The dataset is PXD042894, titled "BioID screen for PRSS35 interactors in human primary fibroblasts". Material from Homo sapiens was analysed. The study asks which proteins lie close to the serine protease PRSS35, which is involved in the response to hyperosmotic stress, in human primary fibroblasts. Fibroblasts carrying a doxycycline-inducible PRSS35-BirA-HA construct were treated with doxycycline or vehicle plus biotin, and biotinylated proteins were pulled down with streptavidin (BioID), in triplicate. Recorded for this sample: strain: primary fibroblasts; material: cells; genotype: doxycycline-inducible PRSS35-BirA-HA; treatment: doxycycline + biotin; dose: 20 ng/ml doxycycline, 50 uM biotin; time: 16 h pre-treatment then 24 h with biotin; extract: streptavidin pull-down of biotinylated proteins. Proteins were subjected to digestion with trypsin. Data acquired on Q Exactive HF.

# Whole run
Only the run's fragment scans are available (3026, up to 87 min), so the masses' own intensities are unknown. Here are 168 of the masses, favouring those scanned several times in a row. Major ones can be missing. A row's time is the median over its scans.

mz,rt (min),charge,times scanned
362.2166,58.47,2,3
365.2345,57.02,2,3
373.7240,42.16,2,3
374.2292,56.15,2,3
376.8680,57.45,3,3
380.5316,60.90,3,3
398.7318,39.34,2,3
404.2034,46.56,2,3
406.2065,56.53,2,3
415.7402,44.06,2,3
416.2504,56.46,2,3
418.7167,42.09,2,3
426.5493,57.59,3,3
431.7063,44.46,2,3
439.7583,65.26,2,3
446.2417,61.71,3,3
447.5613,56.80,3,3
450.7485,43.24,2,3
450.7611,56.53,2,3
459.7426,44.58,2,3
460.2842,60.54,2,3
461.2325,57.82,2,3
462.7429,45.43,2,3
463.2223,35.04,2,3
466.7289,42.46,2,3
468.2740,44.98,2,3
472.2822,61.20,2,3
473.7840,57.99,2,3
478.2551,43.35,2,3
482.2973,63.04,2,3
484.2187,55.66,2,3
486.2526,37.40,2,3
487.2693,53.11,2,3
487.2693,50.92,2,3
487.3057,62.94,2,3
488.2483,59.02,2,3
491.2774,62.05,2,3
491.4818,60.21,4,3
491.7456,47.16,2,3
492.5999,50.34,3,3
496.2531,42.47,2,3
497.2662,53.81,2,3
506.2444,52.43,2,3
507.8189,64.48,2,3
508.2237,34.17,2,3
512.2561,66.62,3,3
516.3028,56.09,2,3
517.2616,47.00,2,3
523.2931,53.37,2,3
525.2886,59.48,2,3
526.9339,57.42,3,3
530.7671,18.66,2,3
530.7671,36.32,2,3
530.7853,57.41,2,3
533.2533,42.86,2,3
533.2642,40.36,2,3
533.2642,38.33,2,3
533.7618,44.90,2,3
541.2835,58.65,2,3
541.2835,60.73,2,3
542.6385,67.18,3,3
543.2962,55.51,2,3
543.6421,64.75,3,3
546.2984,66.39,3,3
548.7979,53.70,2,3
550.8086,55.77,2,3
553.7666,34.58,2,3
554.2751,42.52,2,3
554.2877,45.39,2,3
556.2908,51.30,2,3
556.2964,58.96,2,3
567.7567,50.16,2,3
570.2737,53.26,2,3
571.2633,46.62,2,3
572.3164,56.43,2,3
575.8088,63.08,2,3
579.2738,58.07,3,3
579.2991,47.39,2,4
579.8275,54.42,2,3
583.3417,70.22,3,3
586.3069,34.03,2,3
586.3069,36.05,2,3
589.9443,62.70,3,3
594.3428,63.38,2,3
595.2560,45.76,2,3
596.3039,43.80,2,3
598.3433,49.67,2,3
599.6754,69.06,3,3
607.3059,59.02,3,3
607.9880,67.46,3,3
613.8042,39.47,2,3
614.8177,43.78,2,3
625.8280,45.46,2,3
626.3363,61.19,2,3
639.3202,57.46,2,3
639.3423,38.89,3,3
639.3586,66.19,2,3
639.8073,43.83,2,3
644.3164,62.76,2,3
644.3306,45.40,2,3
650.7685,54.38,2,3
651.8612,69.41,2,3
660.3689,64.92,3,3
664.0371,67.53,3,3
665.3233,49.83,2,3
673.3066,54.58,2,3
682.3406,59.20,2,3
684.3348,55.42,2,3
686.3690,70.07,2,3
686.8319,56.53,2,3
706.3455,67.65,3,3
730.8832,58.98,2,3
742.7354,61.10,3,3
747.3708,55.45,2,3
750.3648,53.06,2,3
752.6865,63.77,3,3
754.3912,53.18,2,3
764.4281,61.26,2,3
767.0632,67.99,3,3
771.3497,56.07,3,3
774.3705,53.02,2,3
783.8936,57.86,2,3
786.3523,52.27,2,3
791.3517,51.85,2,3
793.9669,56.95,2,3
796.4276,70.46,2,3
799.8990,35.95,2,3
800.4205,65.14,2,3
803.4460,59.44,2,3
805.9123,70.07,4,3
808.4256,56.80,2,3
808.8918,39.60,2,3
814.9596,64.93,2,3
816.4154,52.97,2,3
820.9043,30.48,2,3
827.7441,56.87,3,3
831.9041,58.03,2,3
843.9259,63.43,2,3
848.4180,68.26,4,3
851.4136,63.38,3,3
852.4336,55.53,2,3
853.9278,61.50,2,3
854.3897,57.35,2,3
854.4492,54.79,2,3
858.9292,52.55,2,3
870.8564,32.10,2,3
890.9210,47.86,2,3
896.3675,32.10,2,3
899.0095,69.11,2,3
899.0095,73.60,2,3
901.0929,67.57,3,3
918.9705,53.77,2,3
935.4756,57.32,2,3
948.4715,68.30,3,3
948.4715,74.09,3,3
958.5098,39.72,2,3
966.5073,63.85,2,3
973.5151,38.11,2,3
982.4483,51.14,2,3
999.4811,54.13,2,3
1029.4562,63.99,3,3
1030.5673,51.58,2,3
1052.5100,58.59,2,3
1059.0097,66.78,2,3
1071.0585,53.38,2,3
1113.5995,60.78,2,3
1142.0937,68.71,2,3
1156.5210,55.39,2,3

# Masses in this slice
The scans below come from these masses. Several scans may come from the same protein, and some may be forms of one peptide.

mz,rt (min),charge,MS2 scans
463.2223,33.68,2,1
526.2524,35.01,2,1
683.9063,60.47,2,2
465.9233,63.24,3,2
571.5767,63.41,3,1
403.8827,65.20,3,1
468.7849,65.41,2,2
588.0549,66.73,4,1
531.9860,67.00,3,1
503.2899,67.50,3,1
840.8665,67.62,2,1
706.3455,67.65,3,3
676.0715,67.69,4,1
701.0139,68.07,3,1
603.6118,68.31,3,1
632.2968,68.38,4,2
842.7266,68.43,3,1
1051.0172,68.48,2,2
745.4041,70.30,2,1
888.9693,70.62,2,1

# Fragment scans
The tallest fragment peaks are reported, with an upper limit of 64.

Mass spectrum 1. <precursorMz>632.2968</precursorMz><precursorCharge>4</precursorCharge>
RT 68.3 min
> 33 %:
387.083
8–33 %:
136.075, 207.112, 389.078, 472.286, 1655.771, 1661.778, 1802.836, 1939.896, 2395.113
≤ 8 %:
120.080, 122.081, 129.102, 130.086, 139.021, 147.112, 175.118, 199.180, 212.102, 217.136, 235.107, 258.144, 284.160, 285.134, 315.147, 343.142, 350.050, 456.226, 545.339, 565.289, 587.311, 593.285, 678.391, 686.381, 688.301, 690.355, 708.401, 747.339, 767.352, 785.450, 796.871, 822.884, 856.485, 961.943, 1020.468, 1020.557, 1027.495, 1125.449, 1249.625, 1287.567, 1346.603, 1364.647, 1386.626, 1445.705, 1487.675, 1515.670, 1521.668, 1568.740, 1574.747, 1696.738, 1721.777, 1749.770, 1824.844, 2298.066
ID: MPGGMIHFSGFDNDRADQLVYR (prob. 99%)
From: Inactive serine protease 35 (PRSS35, Q8N3Z0)
What each peak is: 175.12 -> y1 | 678.39 -> y5 | 1020.56 -> y8 | 1249.63 -> y10 | 1364.65 -> y11 | 1568.74 -> y13 | 1655.77 -> y14 | 1802.84 -> y15 | 1939.90 -> y16 | 2298.07 -> y20 | 2395.11 -> y21 | 343.14 -> b4 | 961.94 -> y16-NH3^2 | 315.15 -> a4 | 212.10 -> PGG internal | 456.23 -> PGGMI internal | 593.29 -> PGGMIH internal | 120.08 -> immonium F | 136.08 -> immonium Y

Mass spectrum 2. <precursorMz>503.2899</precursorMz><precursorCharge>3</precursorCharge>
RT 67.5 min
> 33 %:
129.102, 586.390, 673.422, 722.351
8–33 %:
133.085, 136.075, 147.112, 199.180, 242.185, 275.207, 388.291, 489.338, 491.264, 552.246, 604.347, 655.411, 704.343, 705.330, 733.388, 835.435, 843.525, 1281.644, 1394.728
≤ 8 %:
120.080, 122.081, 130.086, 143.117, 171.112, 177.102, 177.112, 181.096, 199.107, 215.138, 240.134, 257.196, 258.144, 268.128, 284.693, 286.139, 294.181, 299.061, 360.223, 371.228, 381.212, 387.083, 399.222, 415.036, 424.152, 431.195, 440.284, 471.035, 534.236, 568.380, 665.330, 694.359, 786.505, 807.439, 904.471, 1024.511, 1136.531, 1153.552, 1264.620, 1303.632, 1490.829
ID: KYMELGISPTIKK (prob. 99%)
From: Inactive serine protease 35 (PRSS35, Q8N3Z0)
What each peak is: 147.11 -> y1 | 275.21 -> y2 | 388.29 -> y3 | 489.34 -> y4 | 586.39 -> y5 | 673.42 -> y6 | 786.51 -> y7 | 843.53 -> y8 | 552.25 -> b4 | 665.33 -> b5 | 722.35 -> b6 | 835.44 -> b7 | 129.10 -> y1-H2O | 130.09 -> y1-NH3 | 257.20 -> y2-H2O | 568.38 -> y5-H2O | 284.69 -> y5-H2O^2 | 655.41 -> y6-H2O | 534.24 -> b4-H2O | 704.34 -> b6-H2O | 705.33 -> b6-NH3 | 694.36 -> a6 | 807.44 -> a7 | 143.12 -> LG-CO internal | 171.11 -> LG internal | 181.10 -> PT-H2O internal | 199.11 -> PT internal | 215.14 -> TI internal | 240.13 -> GIS-H2O internal | 242.19 -> IK internal | 258.14 -> GIS internal | 268.13 -> SPT-H2O internal | 286.14 -> SPT internal | 371.23 -> LGIS internal | 399.22 -> ISPT internal | 424.15 -> YME internal | 431.20 -> MELG internal | 440.28 -> PTIK internal | 136.08 -> immonium Y
Apparently also in the isolation window: LLKEYQELMNVK/3 at m/z 503.28, with 360.22 -> y3 | 491.26 -> y4 | 604.35 -> y5 | 733.39 -> y6 | 904.47 -> b7 | 1024.51 -> y8 | 1153.55 -> y9 | 1281.64 -> y10 | 1394.73 -> y11

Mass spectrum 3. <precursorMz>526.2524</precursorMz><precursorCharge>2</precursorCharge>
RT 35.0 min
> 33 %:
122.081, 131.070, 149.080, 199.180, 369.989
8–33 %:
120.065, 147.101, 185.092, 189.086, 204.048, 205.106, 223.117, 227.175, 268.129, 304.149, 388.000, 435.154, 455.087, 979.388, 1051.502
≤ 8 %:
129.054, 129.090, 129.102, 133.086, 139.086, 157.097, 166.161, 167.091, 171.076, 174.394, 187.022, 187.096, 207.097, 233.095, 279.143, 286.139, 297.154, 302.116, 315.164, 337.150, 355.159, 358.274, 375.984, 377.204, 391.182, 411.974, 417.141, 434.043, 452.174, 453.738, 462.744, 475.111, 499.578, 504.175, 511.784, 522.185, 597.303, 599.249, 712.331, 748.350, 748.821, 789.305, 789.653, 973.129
ID: ILSTMDSPST (prob. 99%)
From: Acetyl-CoA carboxylase 1 (ACACA, Q13085)
What each peak is: 120.07 -> y1 | 207.10 -> y2 | 304.15 -> y3 | 391.18 -> y4 | 227.18 -> b2 | 748.35 -> b7 | 189.09 -> y2-H2O | 286.14 -> y3-H2O | 199.18 -> a2 | 1051.50 -> precursor

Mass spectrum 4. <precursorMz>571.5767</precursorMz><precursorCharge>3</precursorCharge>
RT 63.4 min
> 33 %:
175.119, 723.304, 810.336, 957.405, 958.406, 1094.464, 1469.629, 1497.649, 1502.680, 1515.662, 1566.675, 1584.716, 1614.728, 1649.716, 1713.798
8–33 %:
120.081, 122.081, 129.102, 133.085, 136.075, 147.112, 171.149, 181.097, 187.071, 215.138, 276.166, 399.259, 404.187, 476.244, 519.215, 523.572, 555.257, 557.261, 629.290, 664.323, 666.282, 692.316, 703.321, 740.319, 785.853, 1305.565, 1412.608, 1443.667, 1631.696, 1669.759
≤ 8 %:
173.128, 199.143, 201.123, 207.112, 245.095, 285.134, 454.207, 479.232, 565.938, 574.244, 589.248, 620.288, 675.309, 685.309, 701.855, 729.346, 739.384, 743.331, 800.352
ID: M[+15.9949]PGGM[+15.9949]IHFSGFDNDR (prob. 95%)
From: Inactive serine protease 35 (PRSS35, Q8N3Z0)
What each peak is: 175.12 -> y1 | 404.19 -> y3 | 519.22 -> y4 | 666.28 -> y5 | 723.30 -> y6 | 810.34 -> y7 | 957.41 -> y8 | 1094.46 -> y9 | 245.10 -> b2 | 181.10 -> b2-CH4SO | 555.26 -> b6-CH4SO | 692.32 -> b7-CH4SO | 120.08 -> immonium F

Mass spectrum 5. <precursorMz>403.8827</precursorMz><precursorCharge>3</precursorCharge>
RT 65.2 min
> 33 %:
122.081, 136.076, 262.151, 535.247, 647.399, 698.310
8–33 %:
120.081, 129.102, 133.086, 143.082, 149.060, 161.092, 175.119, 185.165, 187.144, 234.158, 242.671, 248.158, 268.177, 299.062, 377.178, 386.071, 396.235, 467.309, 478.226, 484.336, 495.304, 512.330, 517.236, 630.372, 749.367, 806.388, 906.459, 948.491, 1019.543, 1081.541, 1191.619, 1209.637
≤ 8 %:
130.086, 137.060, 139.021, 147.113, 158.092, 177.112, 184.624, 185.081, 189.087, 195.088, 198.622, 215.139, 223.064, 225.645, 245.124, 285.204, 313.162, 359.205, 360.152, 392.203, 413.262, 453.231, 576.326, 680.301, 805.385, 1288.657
ID: KRQVYGTDSR (prob. 99%)
From: Inactive serine protease 35 (PRSS35, Q8N3Z0)
What each peak is: 175.12 -> y1 | 262.15 -> y2 | 377.18 -> y3 | 478.23 -> y4 | 535.25 -> y5 | 698.31 -> y6 | 1081.54 -> y9 | 285.20 -> b2 | 413.26 -> b3 | 512.33 -> b4 | 948.49 -> b8 | 158.09 -> y1-NH3 | 245.12 -> y2-NH3 | 360.15 -> y3-NH3 | 517.24 -> y5-H2O | 680.30 -> y6-H2O | 268.18 -> b2-NH3 | 396.24 -> b3-NH3 | 198.62 -> b3-NH3^2 | 495.30 -> b4-NH3 | 248.16 -> b4-NH3^2 | 484.34 -> a4 | 1209.64 -> precursor | 136.08 -> immonium Y

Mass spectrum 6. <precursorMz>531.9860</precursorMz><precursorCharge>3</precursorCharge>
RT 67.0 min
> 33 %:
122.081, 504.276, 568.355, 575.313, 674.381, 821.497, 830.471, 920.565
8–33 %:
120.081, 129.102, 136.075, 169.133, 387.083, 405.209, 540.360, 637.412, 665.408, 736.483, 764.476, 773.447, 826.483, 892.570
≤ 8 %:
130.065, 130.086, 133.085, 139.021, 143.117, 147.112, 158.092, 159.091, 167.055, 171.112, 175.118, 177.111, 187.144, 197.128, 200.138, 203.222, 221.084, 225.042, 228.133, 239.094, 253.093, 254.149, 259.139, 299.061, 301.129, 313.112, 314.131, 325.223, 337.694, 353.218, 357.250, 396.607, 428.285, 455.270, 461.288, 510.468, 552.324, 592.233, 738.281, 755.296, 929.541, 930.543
ID: ARLGGIPVGVVAVETR (prob. 99%)
From: Acetyl-CoA carboxylase 1 (ACACA, Q13085)
What each peak is: 175.12 -> y1 | 405.21 -> y3 | 504.28 -> y4 | 575.31 -> y5 | 674.38 -> y6 | 337.69 -> y6^2 | 773.45 -> y7 | 830.47 -> y8 | 929.54 -> y9 | 455.27 -> b5 | 568.36 -> b6 | 665.41 -> b7 | 764.48 -> b8 | 821.50 -> b9 | 920.57 -> b10 | 158.09 -> y1-NH3 | 259.14 -> y2-NH3 | 540.36 -> a6 | 637.41 -> a7 | 736.48 -> a8 | 892.57 -> a10 | 143.12 -> LG-CO internal | 169.13 -> PV-CO internal | 171.11 -> LG internal | 197.13 -> PV internal | 228.13 -> LGG internal | 254.15 -> PVG internal | 353.22 -> PVGV internal

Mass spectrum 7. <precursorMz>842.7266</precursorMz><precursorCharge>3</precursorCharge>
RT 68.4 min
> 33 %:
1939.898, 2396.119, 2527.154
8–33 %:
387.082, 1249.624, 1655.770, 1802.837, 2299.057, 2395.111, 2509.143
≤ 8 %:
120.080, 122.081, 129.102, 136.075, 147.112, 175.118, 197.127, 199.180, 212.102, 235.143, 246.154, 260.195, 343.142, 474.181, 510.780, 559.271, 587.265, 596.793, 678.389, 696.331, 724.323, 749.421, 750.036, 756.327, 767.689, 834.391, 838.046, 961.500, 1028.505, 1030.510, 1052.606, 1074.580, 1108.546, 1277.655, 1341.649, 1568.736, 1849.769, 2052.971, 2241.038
Same neutral mass as scan 1, at another charge and at about the same time. Shared peaks include that scan's y1, y5, y10, y13, y14, y15, y16 and y21.
ID: MPGGMIHFSGFDNDRADQLVYR (prob. 99%)
From: Inactive serine protease 35 (PRSS35, Q8N3Z0)
What each peak is: 175.12 -> y1 | 678.39 -> y5 | 510.78 -> y8^2 | 1249.62 -> y10 | 1568.74 -> y13 | 1655.77 -> y14 | 1802.84 -> y15 | 1939.90 -> y16 | 2052.97 -> y17 | 2241.04 -> y19 | 2395.11 -> y21 | 343.14 -> b4 | 474.18 -> b5 | 587.27 -> b6 | 724.32 -> b7 | 559.27 -> a6 | 696.33 -> a7 | 212.10 -> PGG internal | 120.08 -> immonium F | 136.08 -> immonium Y

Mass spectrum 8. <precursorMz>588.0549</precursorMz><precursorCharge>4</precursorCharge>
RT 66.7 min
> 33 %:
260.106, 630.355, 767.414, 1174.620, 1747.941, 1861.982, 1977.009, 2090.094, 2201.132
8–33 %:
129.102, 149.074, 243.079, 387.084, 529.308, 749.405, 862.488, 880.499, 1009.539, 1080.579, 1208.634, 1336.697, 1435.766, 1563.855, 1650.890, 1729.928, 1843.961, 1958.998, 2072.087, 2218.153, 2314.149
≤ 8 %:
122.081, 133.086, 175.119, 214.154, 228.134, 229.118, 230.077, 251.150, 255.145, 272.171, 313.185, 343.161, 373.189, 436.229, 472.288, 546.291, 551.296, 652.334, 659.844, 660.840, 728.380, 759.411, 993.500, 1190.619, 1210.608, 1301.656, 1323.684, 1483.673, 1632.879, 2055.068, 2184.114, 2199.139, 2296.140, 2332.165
ID: MQLDNPSKVQQAELHTGSLPR (prob. 99%)
From: Acetyl-CoA carboxylase 1 (ACACA, Q13085)
What each peak is: 175.12 -> y1 | 272.17 -> y2 | 472.29 -> y4 | 529.31 -> y5 | 630.36 -> y6 | 767.41 -> y7 | 880.50 -> y8 | 1009.54 -> y9 | 1080.58 -> y10 | 1208.63 -> y11 | 1336.70 -> y12 | 1435.77 -> y13 | 1563.86 -> y14 | 1650.89 -> y15 | 1747.94 -> y16 | 1861.98 -> y17 | 1977.01 -> y18 | 2090.09 -> y19 | 2218.15 -> y20 | 260.11 -> b2 | 373.19 -> b3 | 255.15 -> y2-NH3 | 228.13 -> y4-NH3^2 | 749.41 -> y7-H2O | 862.49 -> y8-H2O | 1190.62 -> y11-H2O | 659.84 -> y12-H2O^2 | 1632.88 -> y15-H2O | 1729.93 -> y16-H2O | 1843.96 -> y17-H2O | 1959.00 -> y18-H2O | 2072.09 -> y19-H2O | 2201.13 -> y20-NH3 | 243.08 -> b2-NH3 | 229.12 -> LD internal | 230.08 -> DN internal | 251.15 -> LH internal | 313.19 -> PSK internal | 343.16 -> LDN internal

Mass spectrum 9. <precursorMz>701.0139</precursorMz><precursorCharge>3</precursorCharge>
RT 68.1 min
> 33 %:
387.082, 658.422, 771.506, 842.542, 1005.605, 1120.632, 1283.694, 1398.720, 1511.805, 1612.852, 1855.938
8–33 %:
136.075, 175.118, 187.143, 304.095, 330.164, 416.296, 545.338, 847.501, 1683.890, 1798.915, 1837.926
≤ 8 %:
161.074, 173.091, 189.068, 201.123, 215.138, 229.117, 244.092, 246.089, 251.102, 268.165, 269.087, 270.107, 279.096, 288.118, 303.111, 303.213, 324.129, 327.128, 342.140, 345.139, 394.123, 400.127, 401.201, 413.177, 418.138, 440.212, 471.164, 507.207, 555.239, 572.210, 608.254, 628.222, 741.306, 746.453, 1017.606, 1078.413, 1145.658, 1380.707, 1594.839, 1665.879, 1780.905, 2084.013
ID: GGMGDATLDYDYALLELKR (prob. 99%)
From: Inactive serine protease 35 (PRSS35, Q8N3Z0)
What each peak is: 175.12 -> y1 | 303.21 -> y2 | 416.30 -> y3 | 545.34 -> y4 | 658.42 -> y5 | 771.51 -> y6 | 842.54 -> y7 | 1005.61 -> y8 | 1120.63 -> y9 | 1283.69 -> y10 | 1398.72 -> y11 | 1511.81 -> y12 | 1612.85 -> y13 | 1683.89 -> y14 | 1798.92 -> y15 | 1855.94 -> y16 | 246.09 -> b3 | 303.11 -> b4 | 418.14 -> b5 | 1380.71 -> y11-H2O | 1594.84 -> y13-H2O | 1665.88 -> y14-H2O | 1780.91 -> y15-H2O | 1837.93 -> y16-H2O | 400.13 -> b5-H2O | 471.16 -> b6-H2O | 572.21 -> b7-H2O | 1078.41 -> b11-H2O | 161.07 -> GM-CO internal | 173.09 -> AT internal | 187.14 -> TL-CO internal | 189.07 -> GM internal | 201.12 -> LD-CO internal | 215.14 -> TL internal | 229.12 -> LD internal | 244.09 -> GDA internal | 251.10 -> DY-CO internal | 270.11 -> DAT-H2O internal | 279.10 -> DY internal | 288.12 -> DAT internal | 304.10 -> MGD internal | 330.16 -> TLD internal | 345.14 -> GDAT internal | 394.12 -> DYD internal | 401.20 -> DATL internal | 507.21 -> LDYD internal | 136.08 -> immonium Y

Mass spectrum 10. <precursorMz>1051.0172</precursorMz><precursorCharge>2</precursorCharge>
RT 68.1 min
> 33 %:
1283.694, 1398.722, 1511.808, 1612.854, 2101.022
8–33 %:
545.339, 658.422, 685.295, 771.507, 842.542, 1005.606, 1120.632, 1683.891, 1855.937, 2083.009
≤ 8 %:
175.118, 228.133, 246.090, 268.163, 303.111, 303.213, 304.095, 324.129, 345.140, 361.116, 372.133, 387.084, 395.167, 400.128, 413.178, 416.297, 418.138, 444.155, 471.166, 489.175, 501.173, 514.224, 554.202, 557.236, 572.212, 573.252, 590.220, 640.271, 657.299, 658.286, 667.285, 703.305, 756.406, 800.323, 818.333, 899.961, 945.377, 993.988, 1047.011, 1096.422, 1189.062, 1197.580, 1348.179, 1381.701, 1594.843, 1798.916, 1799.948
Same neutral mass as scan 9, at another charge and at about the same time. Shared peaks include scan 9's y9, y10, y11, y12, y13, y14, y15 and y16.
ID: GGMGDATLDYDYALLELKR (prob. 99%)
From: Inactive serine protease 35 (PRSS35, Q8N3Z0)
What each peak is: 175.12 -> y1 | 303.21 -> y2 | 416.30 -> y3 | 545.34 -> y4 | 658.42 -> y5 | 771.51 -> y6 | 842.54 -> y7 | 1005.61 -> y8 | 1120.63 -> y9 | 1283.69 -> y10 | 1398.72 -> y11 | 1511.81 -> y12 | 756.41 -> y12^2 | 1612.85 -> y13 | 1683.89 -> y14 | 1798.92 -> y15 | 899.96 -> y15^2 | 1855.94 -> y16 | 993.99 -> y17^2 | 246.09 -> b3 | 303.11 -> b4 | 418.14 -> b5 | 489.18 -> b6 | 590.22 -> b7 | 703.31 -> b8 | 818.33 -> b9 | 1096.42 -> b11 | 1381.70 -> y11-NH3 | 1594.84 -> y13-H2O | 400.13 -> b5-H2O | 471.17 -> b6-H2O | 572.21 -> b7-H2O | 685.30 -> b8-H2O | 800.32 -> b9-H2O | 2101.02 -> precursor | 304.10 -> MGD internal | 345.14 -> GDAT internal | 361.12 -> GMGD internal

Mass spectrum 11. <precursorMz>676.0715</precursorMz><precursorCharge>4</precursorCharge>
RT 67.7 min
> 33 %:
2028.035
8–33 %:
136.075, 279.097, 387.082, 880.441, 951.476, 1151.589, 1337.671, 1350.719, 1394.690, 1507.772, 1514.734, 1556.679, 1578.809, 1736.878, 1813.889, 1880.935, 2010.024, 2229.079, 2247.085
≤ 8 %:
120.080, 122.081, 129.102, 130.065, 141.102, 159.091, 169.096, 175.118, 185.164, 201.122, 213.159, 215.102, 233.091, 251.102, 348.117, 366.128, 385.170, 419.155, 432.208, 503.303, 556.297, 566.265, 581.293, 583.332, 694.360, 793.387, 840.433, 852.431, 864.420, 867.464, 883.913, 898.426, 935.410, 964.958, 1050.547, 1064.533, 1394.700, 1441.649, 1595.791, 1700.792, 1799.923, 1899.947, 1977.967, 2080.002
ID: YDSAPATDGSGTALGWTVAWKNNYR (prob. 99%)
From: Streptavidin (P22629, Streptomyces avidinii), a common contaminant
What each peak is: 175.12 -> y1 | 566.27 -> y4 | 694.36 -> y5 | 880.44 -> y6 | 951.48 -> y7 | 1050.55 -> y8 | 1151.59 -> y9 | 1337.67 -> y10 | 1394.70 -> y11 | 1507.77 -> y12 | 1578.81 -> y13 | 840.43 -> y14^2 | 1736.88 -> y15 | 1880.94 -> y17 | 279.10 -> b2 | 366.13 -> b3 | 432.21 -> y6-NH3^2 | 2247.09 -> y21-H2O | 348.12 -> b3-H2O | 419.16 -> b4-H2O | 251.10 -> a2 | 385.17 -> PATD internal | 136.08 -> immonium Y | 159.09 -> immonium W

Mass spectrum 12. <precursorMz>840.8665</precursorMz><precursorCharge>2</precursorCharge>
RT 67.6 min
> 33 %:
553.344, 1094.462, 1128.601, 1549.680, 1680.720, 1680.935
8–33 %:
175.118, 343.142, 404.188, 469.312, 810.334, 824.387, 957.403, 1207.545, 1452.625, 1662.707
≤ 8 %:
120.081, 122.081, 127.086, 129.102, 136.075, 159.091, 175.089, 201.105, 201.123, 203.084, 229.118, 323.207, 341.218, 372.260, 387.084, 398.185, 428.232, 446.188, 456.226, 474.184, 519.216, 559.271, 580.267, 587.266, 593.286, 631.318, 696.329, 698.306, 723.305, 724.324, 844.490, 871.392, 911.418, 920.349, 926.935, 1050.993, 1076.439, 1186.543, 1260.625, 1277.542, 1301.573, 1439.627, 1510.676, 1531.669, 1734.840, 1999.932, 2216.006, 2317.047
Compared with scan 4, the neutral mass is about 31.99 Da lighter. The peaks in common include scan 4's y1, y3, y4, y6, y7, y8 and y9.
ID: MPGGMIHFSGFDNDR (prob. 99%)
From: Inactive serine protease 35 (PRSS35, Q8N3Z0)
What each peak is: 175.12 -> y1 | 404.19 -> y3 | 519.22 -> y4 | 723.31 -> y6 | 810.33 -> y7 | 957.40 -> y8 | 1094.46 -> y9 | 1207.55 -> y10 | 698.31 -> y12^2 | 1452.63 -> y13 | 1549.68 -> y14 | 343.14 -> b4 | 474.18 -> b5 | 587.27 -> b6 | 724.32 -> b7 | 871.39 -> b8 | 1277.54 -> b12 | 1531.67 -> y14-H2O | 201.11 -> a2 | 446.19 -> a5 | 559.27 -> a6 | 696.33 -> a7 | 1680.72 -> precursor | 456.23 -> PGGMI internal | 593.29 -> PGGMIH internal | 120.08 -> immonium F

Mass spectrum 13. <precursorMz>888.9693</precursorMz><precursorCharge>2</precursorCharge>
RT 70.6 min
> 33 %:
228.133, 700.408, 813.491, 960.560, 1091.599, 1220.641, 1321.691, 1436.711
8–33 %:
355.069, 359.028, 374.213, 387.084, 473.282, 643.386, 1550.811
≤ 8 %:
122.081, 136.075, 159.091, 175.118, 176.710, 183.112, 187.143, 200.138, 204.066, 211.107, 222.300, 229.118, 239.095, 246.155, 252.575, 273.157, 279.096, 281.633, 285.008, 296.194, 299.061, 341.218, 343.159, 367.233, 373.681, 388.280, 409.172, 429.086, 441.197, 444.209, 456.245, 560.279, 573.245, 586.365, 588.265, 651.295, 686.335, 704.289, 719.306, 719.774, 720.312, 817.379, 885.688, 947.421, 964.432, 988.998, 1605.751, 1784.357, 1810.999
ID: LNLDTEMFIGGLVGAAR (prob. 99%)
From: Contactin-associated protein 1 (CNTNAP1, P78357)
What each peak is: 175.12 -> y1 | 246.16 -> y2 | 374.21 -> y4 | 473.28 -> y5 | 586.37 -> y6 | 643.39 -> y7 | 700.41 -> y8 | 813.49 -> y9 | 960.56 -> y10 | 1091.60 -> y11 | 1220.64 -> y12 | 1321.69 -> y13 | 1436.71 -> y14 | 228.13 -> b2 | 341.22 -> b3 | 456.25 -> b4 | 686.34 -> b6 | 817.38 -> b7 | 211.11 -> b2-NH3 | 947.42 -> b8-NH3 | 200.14 -> a2 | 229.12 -> LD internal | 343.16 -> NLD internal | 444.21 -> NLDT internal

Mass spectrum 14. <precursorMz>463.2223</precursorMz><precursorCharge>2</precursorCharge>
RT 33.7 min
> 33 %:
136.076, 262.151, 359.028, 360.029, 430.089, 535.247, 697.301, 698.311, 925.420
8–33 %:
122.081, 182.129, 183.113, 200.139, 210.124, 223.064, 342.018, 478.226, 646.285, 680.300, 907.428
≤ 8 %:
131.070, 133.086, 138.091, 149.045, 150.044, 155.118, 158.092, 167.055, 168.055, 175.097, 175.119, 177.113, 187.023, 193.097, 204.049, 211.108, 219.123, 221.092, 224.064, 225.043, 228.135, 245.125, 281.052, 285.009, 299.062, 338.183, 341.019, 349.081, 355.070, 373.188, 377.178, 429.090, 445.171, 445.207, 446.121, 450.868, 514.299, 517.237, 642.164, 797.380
Compared with scan 5, this peptide measures about 284.20 Da lighter. Recurring here: scan 5's y1, y2, y3, y4, y5 and y6. Shifted by that mass: that scan's b4 to 228.14 (b2 here).
ID: QVYGTDSR (prob. 99%)
From: Inactive serine protease 35 (PRSS35, Q8N3Z0)
What each peak is: 175.12 -> y1 | 262.15 -> y2 | 377.18 -> y3 | 478.23 -> y4 | 535.25 -> y5 | 698.31 -> y6 | 797.38 -> y7 | 228.14 -> b2 | 158.09 -> y1-NH3 | 245.13 -> y2-NH3 | 517.24 -> y5-H2O | 680.30 -> y6-H2O | 210.12 -> b2-H2O | 211.11 -> b2-NH3 | 373.19 -> b3-H2O | 646.29 -> b6-H2O | 200.14 -> a2 | 136.08 -> immonium Y

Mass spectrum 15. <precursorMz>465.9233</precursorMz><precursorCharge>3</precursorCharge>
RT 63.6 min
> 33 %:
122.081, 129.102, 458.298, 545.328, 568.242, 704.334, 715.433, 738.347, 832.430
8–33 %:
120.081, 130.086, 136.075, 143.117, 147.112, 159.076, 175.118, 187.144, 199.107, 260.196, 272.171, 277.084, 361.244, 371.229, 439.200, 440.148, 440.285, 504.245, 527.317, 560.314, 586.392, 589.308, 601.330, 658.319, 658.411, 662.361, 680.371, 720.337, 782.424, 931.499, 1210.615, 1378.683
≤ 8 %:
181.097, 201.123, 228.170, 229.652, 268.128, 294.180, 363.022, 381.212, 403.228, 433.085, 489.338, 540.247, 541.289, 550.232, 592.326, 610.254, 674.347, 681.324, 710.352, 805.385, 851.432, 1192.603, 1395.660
ID: KYM[+15.9949]ELGISPTIK (prob. 99%)
From: Inactive serine protease 35 (PRSS35, Q8N3Z0)
What each peak is: 147.11 -> y1 | 260.20 -> y2 | 361.24 -> y3 | 458.30 -> y4 | 229.65 -> y4^2 | 545.33 -> y5 | 658.41 -> y6 | 715.43 -> y7 | 439.20 -> b3 | 568.24 -> b4 | 681.32 -> b5 | 738.35 -> b6 | 851.43 -> b7 | 129.10 -> y1-H2O | 130.09 -> y1-NH3 | 440.29 -> y4-H2O | 527.32 -> y5-H2O | 504.25 -> b4-CH4SO | 550.23 -> b4-H2O | 674.35 -> b6-CH4SO | 720.34 -> b6-H2O | 540.25 -> a4 | 710.35 -> a6 | 371.23 -> LGIS internal | 440.15 -> YM[+15.9949]E internal | 136.08 -> immonium Y

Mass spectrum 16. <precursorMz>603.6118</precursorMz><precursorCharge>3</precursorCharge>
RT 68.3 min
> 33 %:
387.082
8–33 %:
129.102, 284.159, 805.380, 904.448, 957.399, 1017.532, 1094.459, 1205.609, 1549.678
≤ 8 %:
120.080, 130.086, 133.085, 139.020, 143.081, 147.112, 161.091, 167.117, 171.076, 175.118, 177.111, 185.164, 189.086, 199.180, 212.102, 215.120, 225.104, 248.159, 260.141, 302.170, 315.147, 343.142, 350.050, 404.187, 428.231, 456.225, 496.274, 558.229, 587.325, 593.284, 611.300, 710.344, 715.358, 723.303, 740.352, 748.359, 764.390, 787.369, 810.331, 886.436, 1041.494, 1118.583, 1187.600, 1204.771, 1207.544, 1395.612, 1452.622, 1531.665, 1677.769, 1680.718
Relative to scan 12, this peptide measures about 128.10 Da heavier. The peaks in common include scan 12's y3, y6, y7, y8, y9, y10, y13 and y14. Moved by the same mass: scan 12's b6 to 715.36 (b7 here).
ID: KMPGGMIHFSGFDNDR (prob. 99%)
From: Inactive serine protease 35 (PRSS35, Q8N3Z0)
What each peak is: 175.12 -> y1 | 404.19 -> y3 | 723.30 -> y6 | 810.33 -> y7 | 957.40 -> y8 | 1094.46 -> y9 | 1207.54 -> y10 | 1395.61 -> y12 | 1452.62 -> y13 | 1549.68 -> y14 | 1680.72 -> y15 | 260.14 -> b2 | 715.36 -> b7 | 1531.67 -> y14-H2O | 212.10 -> PGG internal | 343.14 -> MPGG internal | 456.23 -> PGGMI internal | 593.28 -> PGGMIH internal | 120.08 -> immonium F
Apparently also in the isolation window: STLVGHDTFTK/2 at m/z 603.31, with 147.11 -> y1 | 189.09 -> b2 | 248.16 -> y2 | 302.17 -> b3 | 496.27 -> y4 | 611.30 -> y5 | 710.34 -> b7 | 748.36 -> y6 | 805.38 -> y7 | 904.45 -> y8 | 1017.53 -> y9 | 1118.58 -> y10

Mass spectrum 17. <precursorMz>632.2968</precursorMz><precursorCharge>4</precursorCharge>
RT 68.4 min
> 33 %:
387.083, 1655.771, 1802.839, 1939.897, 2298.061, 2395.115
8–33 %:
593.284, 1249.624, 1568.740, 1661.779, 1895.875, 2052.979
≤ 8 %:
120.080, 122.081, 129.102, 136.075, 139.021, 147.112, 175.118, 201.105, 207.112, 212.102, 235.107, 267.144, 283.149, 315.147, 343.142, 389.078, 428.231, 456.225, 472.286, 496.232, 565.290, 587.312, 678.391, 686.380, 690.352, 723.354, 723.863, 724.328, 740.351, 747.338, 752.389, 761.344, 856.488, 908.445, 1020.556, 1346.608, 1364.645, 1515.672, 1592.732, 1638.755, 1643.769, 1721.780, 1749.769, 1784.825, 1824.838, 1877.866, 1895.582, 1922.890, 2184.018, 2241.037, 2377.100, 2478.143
The same precursor as scan 1 and at about the same time. The peaks in common include that scan's y10, y11, y13, y14, y15, y16, y20 and y21.
ID: MPGGMIHFSGFDNDRADQLVYR (prob. 99%)
From: Inactive serine protease 35 (PRSS35, Q8N3Z0)
What each peak is: 175.12 -> y1 | 678.39 -> y5 | 1020.56 -> y8 | 1249.62 -> y10 | 1364.65 -> y11 | 1568.74 -> y13 | 1655.77 -> y14 | 1802.84 -> y15 | 1939.90 -> y16 | 2052.98 -> y17 | 2184.02 -> y18 | 2241.04 -> y19 | 2298.06 -> y20 | 2395.12 -> y21 | 343.14 -> b4 | 724.33 -> b7 | 1638.76 -> y14-NH3 | 1784.83 -> y15-H2O | 2377.10 -> y21-H2O | 201.11 -> a2 | 315.15 -> a4 | 207.11 -> FS-CO internal | 212.10 -> PGG internal | 235.11 -> FS internal | 456.23 -> PGGMI internal | 593.28 -> PGGMIH internal | 120.08 -> immonium F | 136.08 -> immonium Y

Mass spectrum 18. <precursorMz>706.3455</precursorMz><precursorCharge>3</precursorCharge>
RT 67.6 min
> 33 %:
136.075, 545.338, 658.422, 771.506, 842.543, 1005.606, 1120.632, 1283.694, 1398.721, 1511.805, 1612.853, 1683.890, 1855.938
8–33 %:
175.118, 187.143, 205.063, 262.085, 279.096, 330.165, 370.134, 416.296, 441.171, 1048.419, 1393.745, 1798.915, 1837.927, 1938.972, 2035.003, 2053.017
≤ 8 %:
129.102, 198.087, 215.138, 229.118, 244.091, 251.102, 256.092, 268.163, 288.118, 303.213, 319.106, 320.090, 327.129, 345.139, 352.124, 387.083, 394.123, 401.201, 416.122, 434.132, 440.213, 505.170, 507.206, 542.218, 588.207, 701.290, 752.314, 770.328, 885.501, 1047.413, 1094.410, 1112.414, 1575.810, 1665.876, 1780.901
Against scan 9, the neutral mass is about 15.99 Da heavier. The peaks in common include scan 9's y9, y10, y11, y12, y13, y14, y15 and y16. Shifted by that mass: scan 9's b3 to 262.09, b4 to 319.11, b5 to 434.13.
ID: GGM[+15.9949]GDATLDYDYALLELKR (prob. 99%)
From: Inactive serine protease 35 (PRSS35, Q8N3Z0)
What each peak is: 175.12 -> y1 | 303.21 -> y2 | 416.30 -> y3 | 545.34 -> y4 | 658.42 -> y5 | 771.51 -> y6 | 842.54 -> y7 | 1005.61 -> y8 | 1120.63 -> y9 | 1283.69 -> y10 | 1398.72 -> y11 | 1511.81 -> y12 | 1612.85 -> y13 | 1683.89 -> y14 | 1798.92 -> y15 | 1855.94 -> y16 | 262.09 -> b3 | 319.11 -> b4 | 434.13 -> b5 | 505.17 -> b6 | 1112.41 -> b11 | 1665.88 -> y14-H2O | 1780.90 -> y15-H2O | 1837.93 -> y16-H2O | 1938.97 -> y17-CH4SO | 198.09 -> b3-CH4SO | 370.13 -> b5-CH4SO | 416.12 -> b5-H2O | 441.17 -> b6-CH4SO | 542.22 -> b7-CH4SO | 588.21 -> b7-H2O | 701.29 -> b8-H2O | 770.33 -> b9-CH4SO | 1048.42 -> b11-CH4SO | 1094.41 -> b11-H2O | 187.14 -> TL-CO internal | 205.06 -> GM[+15.9949] internal | 215.14 -> TL internal | 229.12 -> LD internal | 244.09 -> GDA internal | 251.10 -> DY-CO internal | 279.10 -> DY internal | 288.12 -> DAT internal | 320.09 -> M[+15.9949]GD internal | 330.17 -> TLD internal | 345.14 -> GDAT internal | 394.12 -> DYD internal | 401.20 -> DATL internal | 507.21 -> LDYD internal | 136.08 -> immonium Y

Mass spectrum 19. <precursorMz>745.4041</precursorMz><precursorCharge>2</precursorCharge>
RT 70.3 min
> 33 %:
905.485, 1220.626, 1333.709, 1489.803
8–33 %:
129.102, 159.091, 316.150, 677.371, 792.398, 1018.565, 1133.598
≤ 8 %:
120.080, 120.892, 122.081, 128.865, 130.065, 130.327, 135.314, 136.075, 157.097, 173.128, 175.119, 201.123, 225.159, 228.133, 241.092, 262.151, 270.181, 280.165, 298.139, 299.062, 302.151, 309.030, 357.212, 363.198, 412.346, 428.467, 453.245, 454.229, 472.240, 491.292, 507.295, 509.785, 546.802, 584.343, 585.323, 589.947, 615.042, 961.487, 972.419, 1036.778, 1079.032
ID: GVISDILDWKTSR (prob. 99%)
From: Acetyl-CoA carboxylase 1 (ACACA, Q13085)
What each peak is: 175.12 -> y1 | 262.15 -> y2 | 363.20 -> y3 | 491.29 -> y4 | 677.37 -> y5 | 792.40 -> y6 | 905.49 -> y7 | 453.25 -> y7^2 | 1018.57 -> y8 | 509.79 -> y8^2 | 1133.60 -> y9 | 1220.63 -> y10 | 1333.71 -> y11 | 157.10 -> b2 | 270.18 -> b3 | 357.21 -> b4 | 472.24 -> b5 | 585.32 -> b6 | 454.23 -> b5-H2O | 129.10 -> a2 | 1489.80 -> precursor | 173.13 -> IS-CO internal | 201.12 -> IS internal | 298.14 -> ISD-H2O internal | 316.15 -> ISD internal | 159.09 -> immonium W

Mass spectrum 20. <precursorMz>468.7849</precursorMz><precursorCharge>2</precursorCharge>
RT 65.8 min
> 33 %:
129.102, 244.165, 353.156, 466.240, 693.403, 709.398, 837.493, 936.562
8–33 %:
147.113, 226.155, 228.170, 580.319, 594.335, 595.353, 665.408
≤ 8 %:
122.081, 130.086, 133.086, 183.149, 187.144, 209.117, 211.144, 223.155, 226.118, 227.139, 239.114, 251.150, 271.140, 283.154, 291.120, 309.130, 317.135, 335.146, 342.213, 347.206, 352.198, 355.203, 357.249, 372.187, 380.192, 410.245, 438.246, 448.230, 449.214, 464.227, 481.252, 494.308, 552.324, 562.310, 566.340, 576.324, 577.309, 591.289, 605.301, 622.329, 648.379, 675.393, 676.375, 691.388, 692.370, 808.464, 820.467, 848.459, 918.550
ID: VKNTHIPK (prob. 99%)
From: Inactive serine protease 35 (PRSS35, Q8N3Z0)
What each peak is: 147.11 -> y1 | 244.17 -> y2 | 357.25 -> y3 | 494.31 -> y4 | 595.35 -> y5 | 709.40 -> y6 | 355.20 -> y6^2 | 837.49 -> y7 | 228.17 -> b2 | 342.21 -> b3 | 580.32 -> b5 | 693.40 -> b6 | 347.21 -> b6^2 | 129.10 -> y1-H2O | 130.09 -> y1-NH3 | 226.16 -> y2-H2O | 227.14 -> y2-NH3 | 691.39 -> y6-H2O | 692.37 -> y6-NH3 | 820.47 -> y7-NH3 | 410.25 -> y7-H2O^2 | 211.14 -> b2-NH3 | 562.31 -> b5-H2O | 675.39 -> b6-H2O | 676.38 -> b6-NH3 | 552.32 -> a5 | 665.41 -> a6 | 936.56 -> precursor | 223.16 -> HI-CO internal | 239.11 -> TH internal | 251.15 -> HI internal | 335.15 -> NTH-H2O internal | 352.20 -> THI internal | 353.16 -> NTH internal | 466.24 -> NTHI internal | 481.25 -> KNTH internal

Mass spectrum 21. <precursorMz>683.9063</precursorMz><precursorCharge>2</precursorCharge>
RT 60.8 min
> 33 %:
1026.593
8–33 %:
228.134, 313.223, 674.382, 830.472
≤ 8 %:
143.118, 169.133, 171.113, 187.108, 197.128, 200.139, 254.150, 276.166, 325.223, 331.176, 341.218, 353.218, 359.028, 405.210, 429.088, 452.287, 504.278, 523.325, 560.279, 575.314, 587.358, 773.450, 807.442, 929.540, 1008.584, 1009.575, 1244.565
Against scan 6, this peptide measures about 227.14 Da lighter. The peaks in common include scan 6's y3, y4, y5, y6, y7, y8 and y9. Moved by the same mass: scan 6's b5 to 228.13 (b3 here), b6 to 341.22 (b4 here).
ID: LGGIPVGVVAVETR (prob. 99%)
From: Acetyl-CoA carboxylase 1 (ACACA, Q13085)
What each peak is: 276.17 -> y2 | 405.21 -> y3 | 504.28 -> y4 | 575.31 -> y5 | 674.38 -> y6 | 773.45 -> y7 | 830.47 -> y8 | 929.54 -> y9 | 1026.59 -> y10 | 171.11 -> b2 | 228.13 -> b3 | 341.22 -> b4 | 1008.58 -> y10-H2O | 1009.58 -> y10-NH3 | 143.12 -> a2 | 200.14 -> a3 | 313.22 -> a4 | 169.13 -> PV-CO internal | 197.13 -> PV internal | 254.15 -> PVG internal | 353.22 -> PVGV internal | 452.29 -> PVGVV internal | 523.33 -> PVGVVA internal

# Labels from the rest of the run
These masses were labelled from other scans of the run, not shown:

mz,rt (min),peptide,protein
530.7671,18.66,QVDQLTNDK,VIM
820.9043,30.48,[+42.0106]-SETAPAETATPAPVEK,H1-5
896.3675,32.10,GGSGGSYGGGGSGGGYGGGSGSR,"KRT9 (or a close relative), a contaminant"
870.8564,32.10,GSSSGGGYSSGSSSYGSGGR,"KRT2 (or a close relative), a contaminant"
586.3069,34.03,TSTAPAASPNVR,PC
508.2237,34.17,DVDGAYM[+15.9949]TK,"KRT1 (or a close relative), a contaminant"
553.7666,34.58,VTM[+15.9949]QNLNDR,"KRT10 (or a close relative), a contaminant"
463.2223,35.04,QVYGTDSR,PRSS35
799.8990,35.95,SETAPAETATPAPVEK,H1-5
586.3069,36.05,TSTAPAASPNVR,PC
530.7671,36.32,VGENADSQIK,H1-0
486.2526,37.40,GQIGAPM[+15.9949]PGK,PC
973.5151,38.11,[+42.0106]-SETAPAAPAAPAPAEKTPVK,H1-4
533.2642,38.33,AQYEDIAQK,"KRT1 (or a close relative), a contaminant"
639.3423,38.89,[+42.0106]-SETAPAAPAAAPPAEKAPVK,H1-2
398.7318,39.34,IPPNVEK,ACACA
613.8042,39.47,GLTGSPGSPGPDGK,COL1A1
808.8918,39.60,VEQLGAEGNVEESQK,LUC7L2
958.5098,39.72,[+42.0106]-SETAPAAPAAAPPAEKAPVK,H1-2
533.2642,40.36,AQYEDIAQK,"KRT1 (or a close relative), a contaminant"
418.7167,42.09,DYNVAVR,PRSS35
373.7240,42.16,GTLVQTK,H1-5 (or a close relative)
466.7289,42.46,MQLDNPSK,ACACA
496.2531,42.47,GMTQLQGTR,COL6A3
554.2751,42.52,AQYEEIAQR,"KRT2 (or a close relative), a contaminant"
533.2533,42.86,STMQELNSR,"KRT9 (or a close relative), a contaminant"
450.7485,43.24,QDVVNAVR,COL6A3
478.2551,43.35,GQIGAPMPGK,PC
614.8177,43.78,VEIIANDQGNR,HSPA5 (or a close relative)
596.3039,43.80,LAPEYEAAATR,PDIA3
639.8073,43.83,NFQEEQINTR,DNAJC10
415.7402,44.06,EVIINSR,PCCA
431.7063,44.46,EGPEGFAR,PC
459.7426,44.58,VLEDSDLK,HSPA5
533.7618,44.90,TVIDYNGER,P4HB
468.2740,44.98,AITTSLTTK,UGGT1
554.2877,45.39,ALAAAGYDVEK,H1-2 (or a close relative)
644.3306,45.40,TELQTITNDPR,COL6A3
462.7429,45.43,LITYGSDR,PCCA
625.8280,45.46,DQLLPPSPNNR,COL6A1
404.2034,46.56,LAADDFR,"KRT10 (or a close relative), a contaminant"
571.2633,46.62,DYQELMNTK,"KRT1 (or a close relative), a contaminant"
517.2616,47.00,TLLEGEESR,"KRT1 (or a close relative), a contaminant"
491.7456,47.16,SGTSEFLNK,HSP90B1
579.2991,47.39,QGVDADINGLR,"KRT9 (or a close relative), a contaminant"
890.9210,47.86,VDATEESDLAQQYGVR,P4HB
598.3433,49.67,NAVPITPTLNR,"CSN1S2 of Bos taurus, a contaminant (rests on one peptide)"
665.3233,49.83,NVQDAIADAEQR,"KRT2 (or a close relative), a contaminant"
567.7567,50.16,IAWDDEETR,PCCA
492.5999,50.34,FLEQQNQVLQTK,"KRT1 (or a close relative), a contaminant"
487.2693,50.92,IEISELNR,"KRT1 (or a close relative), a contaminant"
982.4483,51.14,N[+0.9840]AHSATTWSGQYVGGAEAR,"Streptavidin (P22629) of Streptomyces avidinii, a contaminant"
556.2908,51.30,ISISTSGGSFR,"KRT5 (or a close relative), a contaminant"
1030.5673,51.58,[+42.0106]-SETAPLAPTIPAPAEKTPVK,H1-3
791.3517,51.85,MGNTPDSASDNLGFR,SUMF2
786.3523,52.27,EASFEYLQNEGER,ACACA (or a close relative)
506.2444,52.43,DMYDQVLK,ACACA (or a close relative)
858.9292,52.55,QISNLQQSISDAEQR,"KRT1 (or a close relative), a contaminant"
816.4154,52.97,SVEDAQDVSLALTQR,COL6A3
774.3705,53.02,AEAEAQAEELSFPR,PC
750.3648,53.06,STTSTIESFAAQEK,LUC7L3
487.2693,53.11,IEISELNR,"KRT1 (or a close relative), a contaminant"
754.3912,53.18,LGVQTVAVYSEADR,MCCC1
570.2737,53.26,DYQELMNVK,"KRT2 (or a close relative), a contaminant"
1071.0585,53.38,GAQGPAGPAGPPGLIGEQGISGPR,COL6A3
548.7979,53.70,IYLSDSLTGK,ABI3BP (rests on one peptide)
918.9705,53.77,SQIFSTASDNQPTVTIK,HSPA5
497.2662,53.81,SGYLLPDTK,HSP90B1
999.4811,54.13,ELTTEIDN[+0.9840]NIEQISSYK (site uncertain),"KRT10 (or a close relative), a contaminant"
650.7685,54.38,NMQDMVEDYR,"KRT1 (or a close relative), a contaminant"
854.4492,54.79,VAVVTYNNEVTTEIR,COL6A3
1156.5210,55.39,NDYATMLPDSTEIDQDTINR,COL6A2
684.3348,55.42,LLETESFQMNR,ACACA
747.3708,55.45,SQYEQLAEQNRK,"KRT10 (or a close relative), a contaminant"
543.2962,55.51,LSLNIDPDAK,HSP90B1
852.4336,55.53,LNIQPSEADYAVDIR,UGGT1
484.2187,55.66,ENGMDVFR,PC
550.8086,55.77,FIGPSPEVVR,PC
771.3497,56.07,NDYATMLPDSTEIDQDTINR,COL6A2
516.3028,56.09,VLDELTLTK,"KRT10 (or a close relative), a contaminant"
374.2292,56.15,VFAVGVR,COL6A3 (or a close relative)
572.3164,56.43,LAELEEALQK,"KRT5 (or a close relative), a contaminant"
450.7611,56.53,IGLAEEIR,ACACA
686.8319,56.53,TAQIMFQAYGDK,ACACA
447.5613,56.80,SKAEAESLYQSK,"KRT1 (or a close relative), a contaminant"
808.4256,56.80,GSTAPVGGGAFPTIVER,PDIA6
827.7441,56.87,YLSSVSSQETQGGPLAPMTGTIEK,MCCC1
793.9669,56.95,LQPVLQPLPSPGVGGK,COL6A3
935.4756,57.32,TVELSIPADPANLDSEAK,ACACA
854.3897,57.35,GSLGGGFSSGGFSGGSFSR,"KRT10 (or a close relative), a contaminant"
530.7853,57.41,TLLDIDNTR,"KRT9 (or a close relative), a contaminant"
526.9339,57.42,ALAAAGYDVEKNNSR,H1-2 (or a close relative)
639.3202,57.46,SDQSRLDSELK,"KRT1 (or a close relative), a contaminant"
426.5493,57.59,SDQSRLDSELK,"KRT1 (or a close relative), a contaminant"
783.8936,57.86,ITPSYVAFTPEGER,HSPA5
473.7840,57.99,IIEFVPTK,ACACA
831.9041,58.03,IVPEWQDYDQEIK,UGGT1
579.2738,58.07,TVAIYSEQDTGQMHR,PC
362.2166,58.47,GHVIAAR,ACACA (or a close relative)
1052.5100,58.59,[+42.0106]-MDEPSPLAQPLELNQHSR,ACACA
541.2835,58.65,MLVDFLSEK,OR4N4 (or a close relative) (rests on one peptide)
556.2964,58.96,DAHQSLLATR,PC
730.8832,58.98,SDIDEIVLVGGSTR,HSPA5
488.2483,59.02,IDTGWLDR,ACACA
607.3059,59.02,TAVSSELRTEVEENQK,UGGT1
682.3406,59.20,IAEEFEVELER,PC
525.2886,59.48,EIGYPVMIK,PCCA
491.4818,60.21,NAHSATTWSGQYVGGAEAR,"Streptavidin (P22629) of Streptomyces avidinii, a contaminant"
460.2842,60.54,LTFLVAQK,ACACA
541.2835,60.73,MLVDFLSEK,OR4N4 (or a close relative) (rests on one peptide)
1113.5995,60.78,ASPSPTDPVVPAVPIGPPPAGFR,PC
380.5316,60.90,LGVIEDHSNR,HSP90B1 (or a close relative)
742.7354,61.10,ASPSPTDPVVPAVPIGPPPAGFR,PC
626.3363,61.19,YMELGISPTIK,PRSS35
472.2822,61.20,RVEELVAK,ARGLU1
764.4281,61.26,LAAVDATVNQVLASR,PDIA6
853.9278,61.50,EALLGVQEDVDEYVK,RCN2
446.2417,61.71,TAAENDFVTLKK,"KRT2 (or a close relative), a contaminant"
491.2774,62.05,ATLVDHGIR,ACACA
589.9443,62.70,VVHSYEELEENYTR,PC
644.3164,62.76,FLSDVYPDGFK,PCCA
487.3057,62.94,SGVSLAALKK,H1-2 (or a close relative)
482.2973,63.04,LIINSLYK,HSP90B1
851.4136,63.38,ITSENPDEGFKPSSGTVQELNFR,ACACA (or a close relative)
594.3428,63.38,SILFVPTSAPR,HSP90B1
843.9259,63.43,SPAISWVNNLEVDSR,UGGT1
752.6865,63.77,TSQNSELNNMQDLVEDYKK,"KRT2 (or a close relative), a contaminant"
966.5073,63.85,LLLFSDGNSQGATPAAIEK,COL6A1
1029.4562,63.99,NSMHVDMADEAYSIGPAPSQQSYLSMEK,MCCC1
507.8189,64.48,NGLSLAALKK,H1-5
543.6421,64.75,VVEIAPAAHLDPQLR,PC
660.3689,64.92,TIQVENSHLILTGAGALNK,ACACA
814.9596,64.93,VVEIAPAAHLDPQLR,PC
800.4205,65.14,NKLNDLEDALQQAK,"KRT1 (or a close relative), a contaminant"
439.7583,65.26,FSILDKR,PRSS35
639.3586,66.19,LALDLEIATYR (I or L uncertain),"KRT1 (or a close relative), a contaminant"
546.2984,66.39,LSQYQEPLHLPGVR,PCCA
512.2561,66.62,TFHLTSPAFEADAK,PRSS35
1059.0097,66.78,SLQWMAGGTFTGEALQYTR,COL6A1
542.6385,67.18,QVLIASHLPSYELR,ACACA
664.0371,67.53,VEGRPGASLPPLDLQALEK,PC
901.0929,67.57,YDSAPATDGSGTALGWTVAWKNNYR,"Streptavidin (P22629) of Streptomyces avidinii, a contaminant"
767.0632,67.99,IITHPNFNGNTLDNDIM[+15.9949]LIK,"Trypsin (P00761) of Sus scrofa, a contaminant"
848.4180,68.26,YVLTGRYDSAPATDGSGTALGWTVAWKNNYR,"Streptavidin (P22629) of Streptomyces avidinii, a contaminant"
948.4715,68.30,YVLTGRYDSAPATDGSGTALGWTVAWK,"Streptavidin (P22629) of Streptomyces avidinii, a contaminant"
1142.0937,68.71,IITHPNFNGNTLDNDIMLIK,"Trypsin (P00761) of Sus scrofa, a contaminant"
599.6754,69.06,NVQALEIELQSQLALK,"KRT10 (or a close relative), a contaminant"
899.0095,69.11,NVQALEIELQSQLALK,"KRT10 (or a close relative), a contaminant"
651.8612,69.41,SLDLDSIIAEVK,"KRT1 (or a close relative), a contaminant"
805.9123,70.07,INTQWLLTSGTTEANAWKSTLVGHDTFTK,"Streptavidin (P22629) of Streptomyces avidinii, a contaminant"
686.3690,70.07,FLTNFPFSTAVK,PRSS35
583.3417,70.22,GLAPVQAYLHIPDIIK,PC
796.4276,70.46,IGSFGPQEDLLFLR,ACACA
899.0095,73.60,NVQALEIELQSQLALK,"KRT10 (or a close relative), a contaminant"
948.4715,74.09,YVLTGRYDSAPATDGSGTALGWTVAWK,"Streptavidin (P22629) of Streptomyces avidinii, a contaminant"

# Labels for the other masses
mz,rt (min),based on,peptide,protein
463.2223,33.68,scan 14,QVYGTDSR,PRSS35
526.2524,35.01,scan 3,ILSTMDSPST,ACACA
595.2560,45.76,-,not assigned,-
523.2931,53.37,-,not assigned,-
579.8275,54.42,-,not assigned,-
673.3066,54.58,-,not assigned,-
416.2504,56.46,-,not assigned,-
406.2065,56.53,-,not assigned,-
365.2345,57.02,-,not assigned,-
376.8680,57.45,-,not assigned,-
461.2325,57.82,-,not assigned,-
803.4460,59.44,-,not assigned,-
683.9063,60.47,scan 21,LGGIPVGVVAVETR,ACACA
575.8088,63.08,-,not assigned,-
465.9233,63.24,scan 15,KYM[+15.9949]ELGISPTIK,PRSS35
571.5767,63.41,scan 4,M[+15.9949]PGGM[+15.9949]IHFSGFDNDR,PRSS35
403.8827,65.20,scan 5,KRQVYGTDSR,PRSS35
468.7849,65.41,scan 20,VKNTHIPK,PRSS35
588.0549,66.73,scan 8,MQLDNPSKVQQAELHTGSLPR,ACACA
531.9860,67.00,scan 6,ARLGGIPVGVVAVETR,ACACA
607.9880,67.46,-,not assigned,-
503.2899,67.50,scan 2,KYMELGISPTIKK,PRSS35
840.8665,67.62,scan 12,MPGGMIHFSGFDNDR,PRSS35
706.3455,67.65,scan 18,GGM[+15.9949]GDATLDYDYALLELKR,PRSS35
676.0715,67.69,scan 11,YDSAPATDGSGTALGWTVAWKNNYR,"Streptavidin (P22629) of Streptomyces avidinii, a contaminant"
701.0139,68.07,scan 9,GGMGDATLDYDYALLELKR,PRSS35
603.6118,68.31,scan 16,KMPGGMIHFSGFDNDR,PRSS35
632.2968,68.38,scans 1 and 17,MPGGMIHFSGFDNDRADQLVYR,PRSS35
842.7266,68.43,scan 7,MPGGMIHFSGFDNDRADQLVYR,PRSS35
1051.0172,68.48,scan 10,GGMGDATLDYDYALLELKR,PRSS35
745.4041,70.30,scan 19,GVISDILDWKTSR,ACACA
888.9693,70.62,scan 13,LNLDTEMFIGGLVGAAR,CNTNAP1

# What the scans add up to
- Scans 1, 2, 4, 5, 7, 9, 10, 12, 14, 15, 16, 17, 18 and 20: 9 peptides of Inactive serine protease 35 (PRSS35, Q8N3Z0). These scans cover residues 121-130, 254-261, 266-284 and 289-323 of its 413 residues.
- Scans 3, 6, 8, 19 and 21: 5 peptides of Acetyl-CoA carboxylase 1 (ACACA, Q13085). These scans cover residues 818-838, 1976-1991, 2200-2212 and 2337-2346 of its 2346 residues.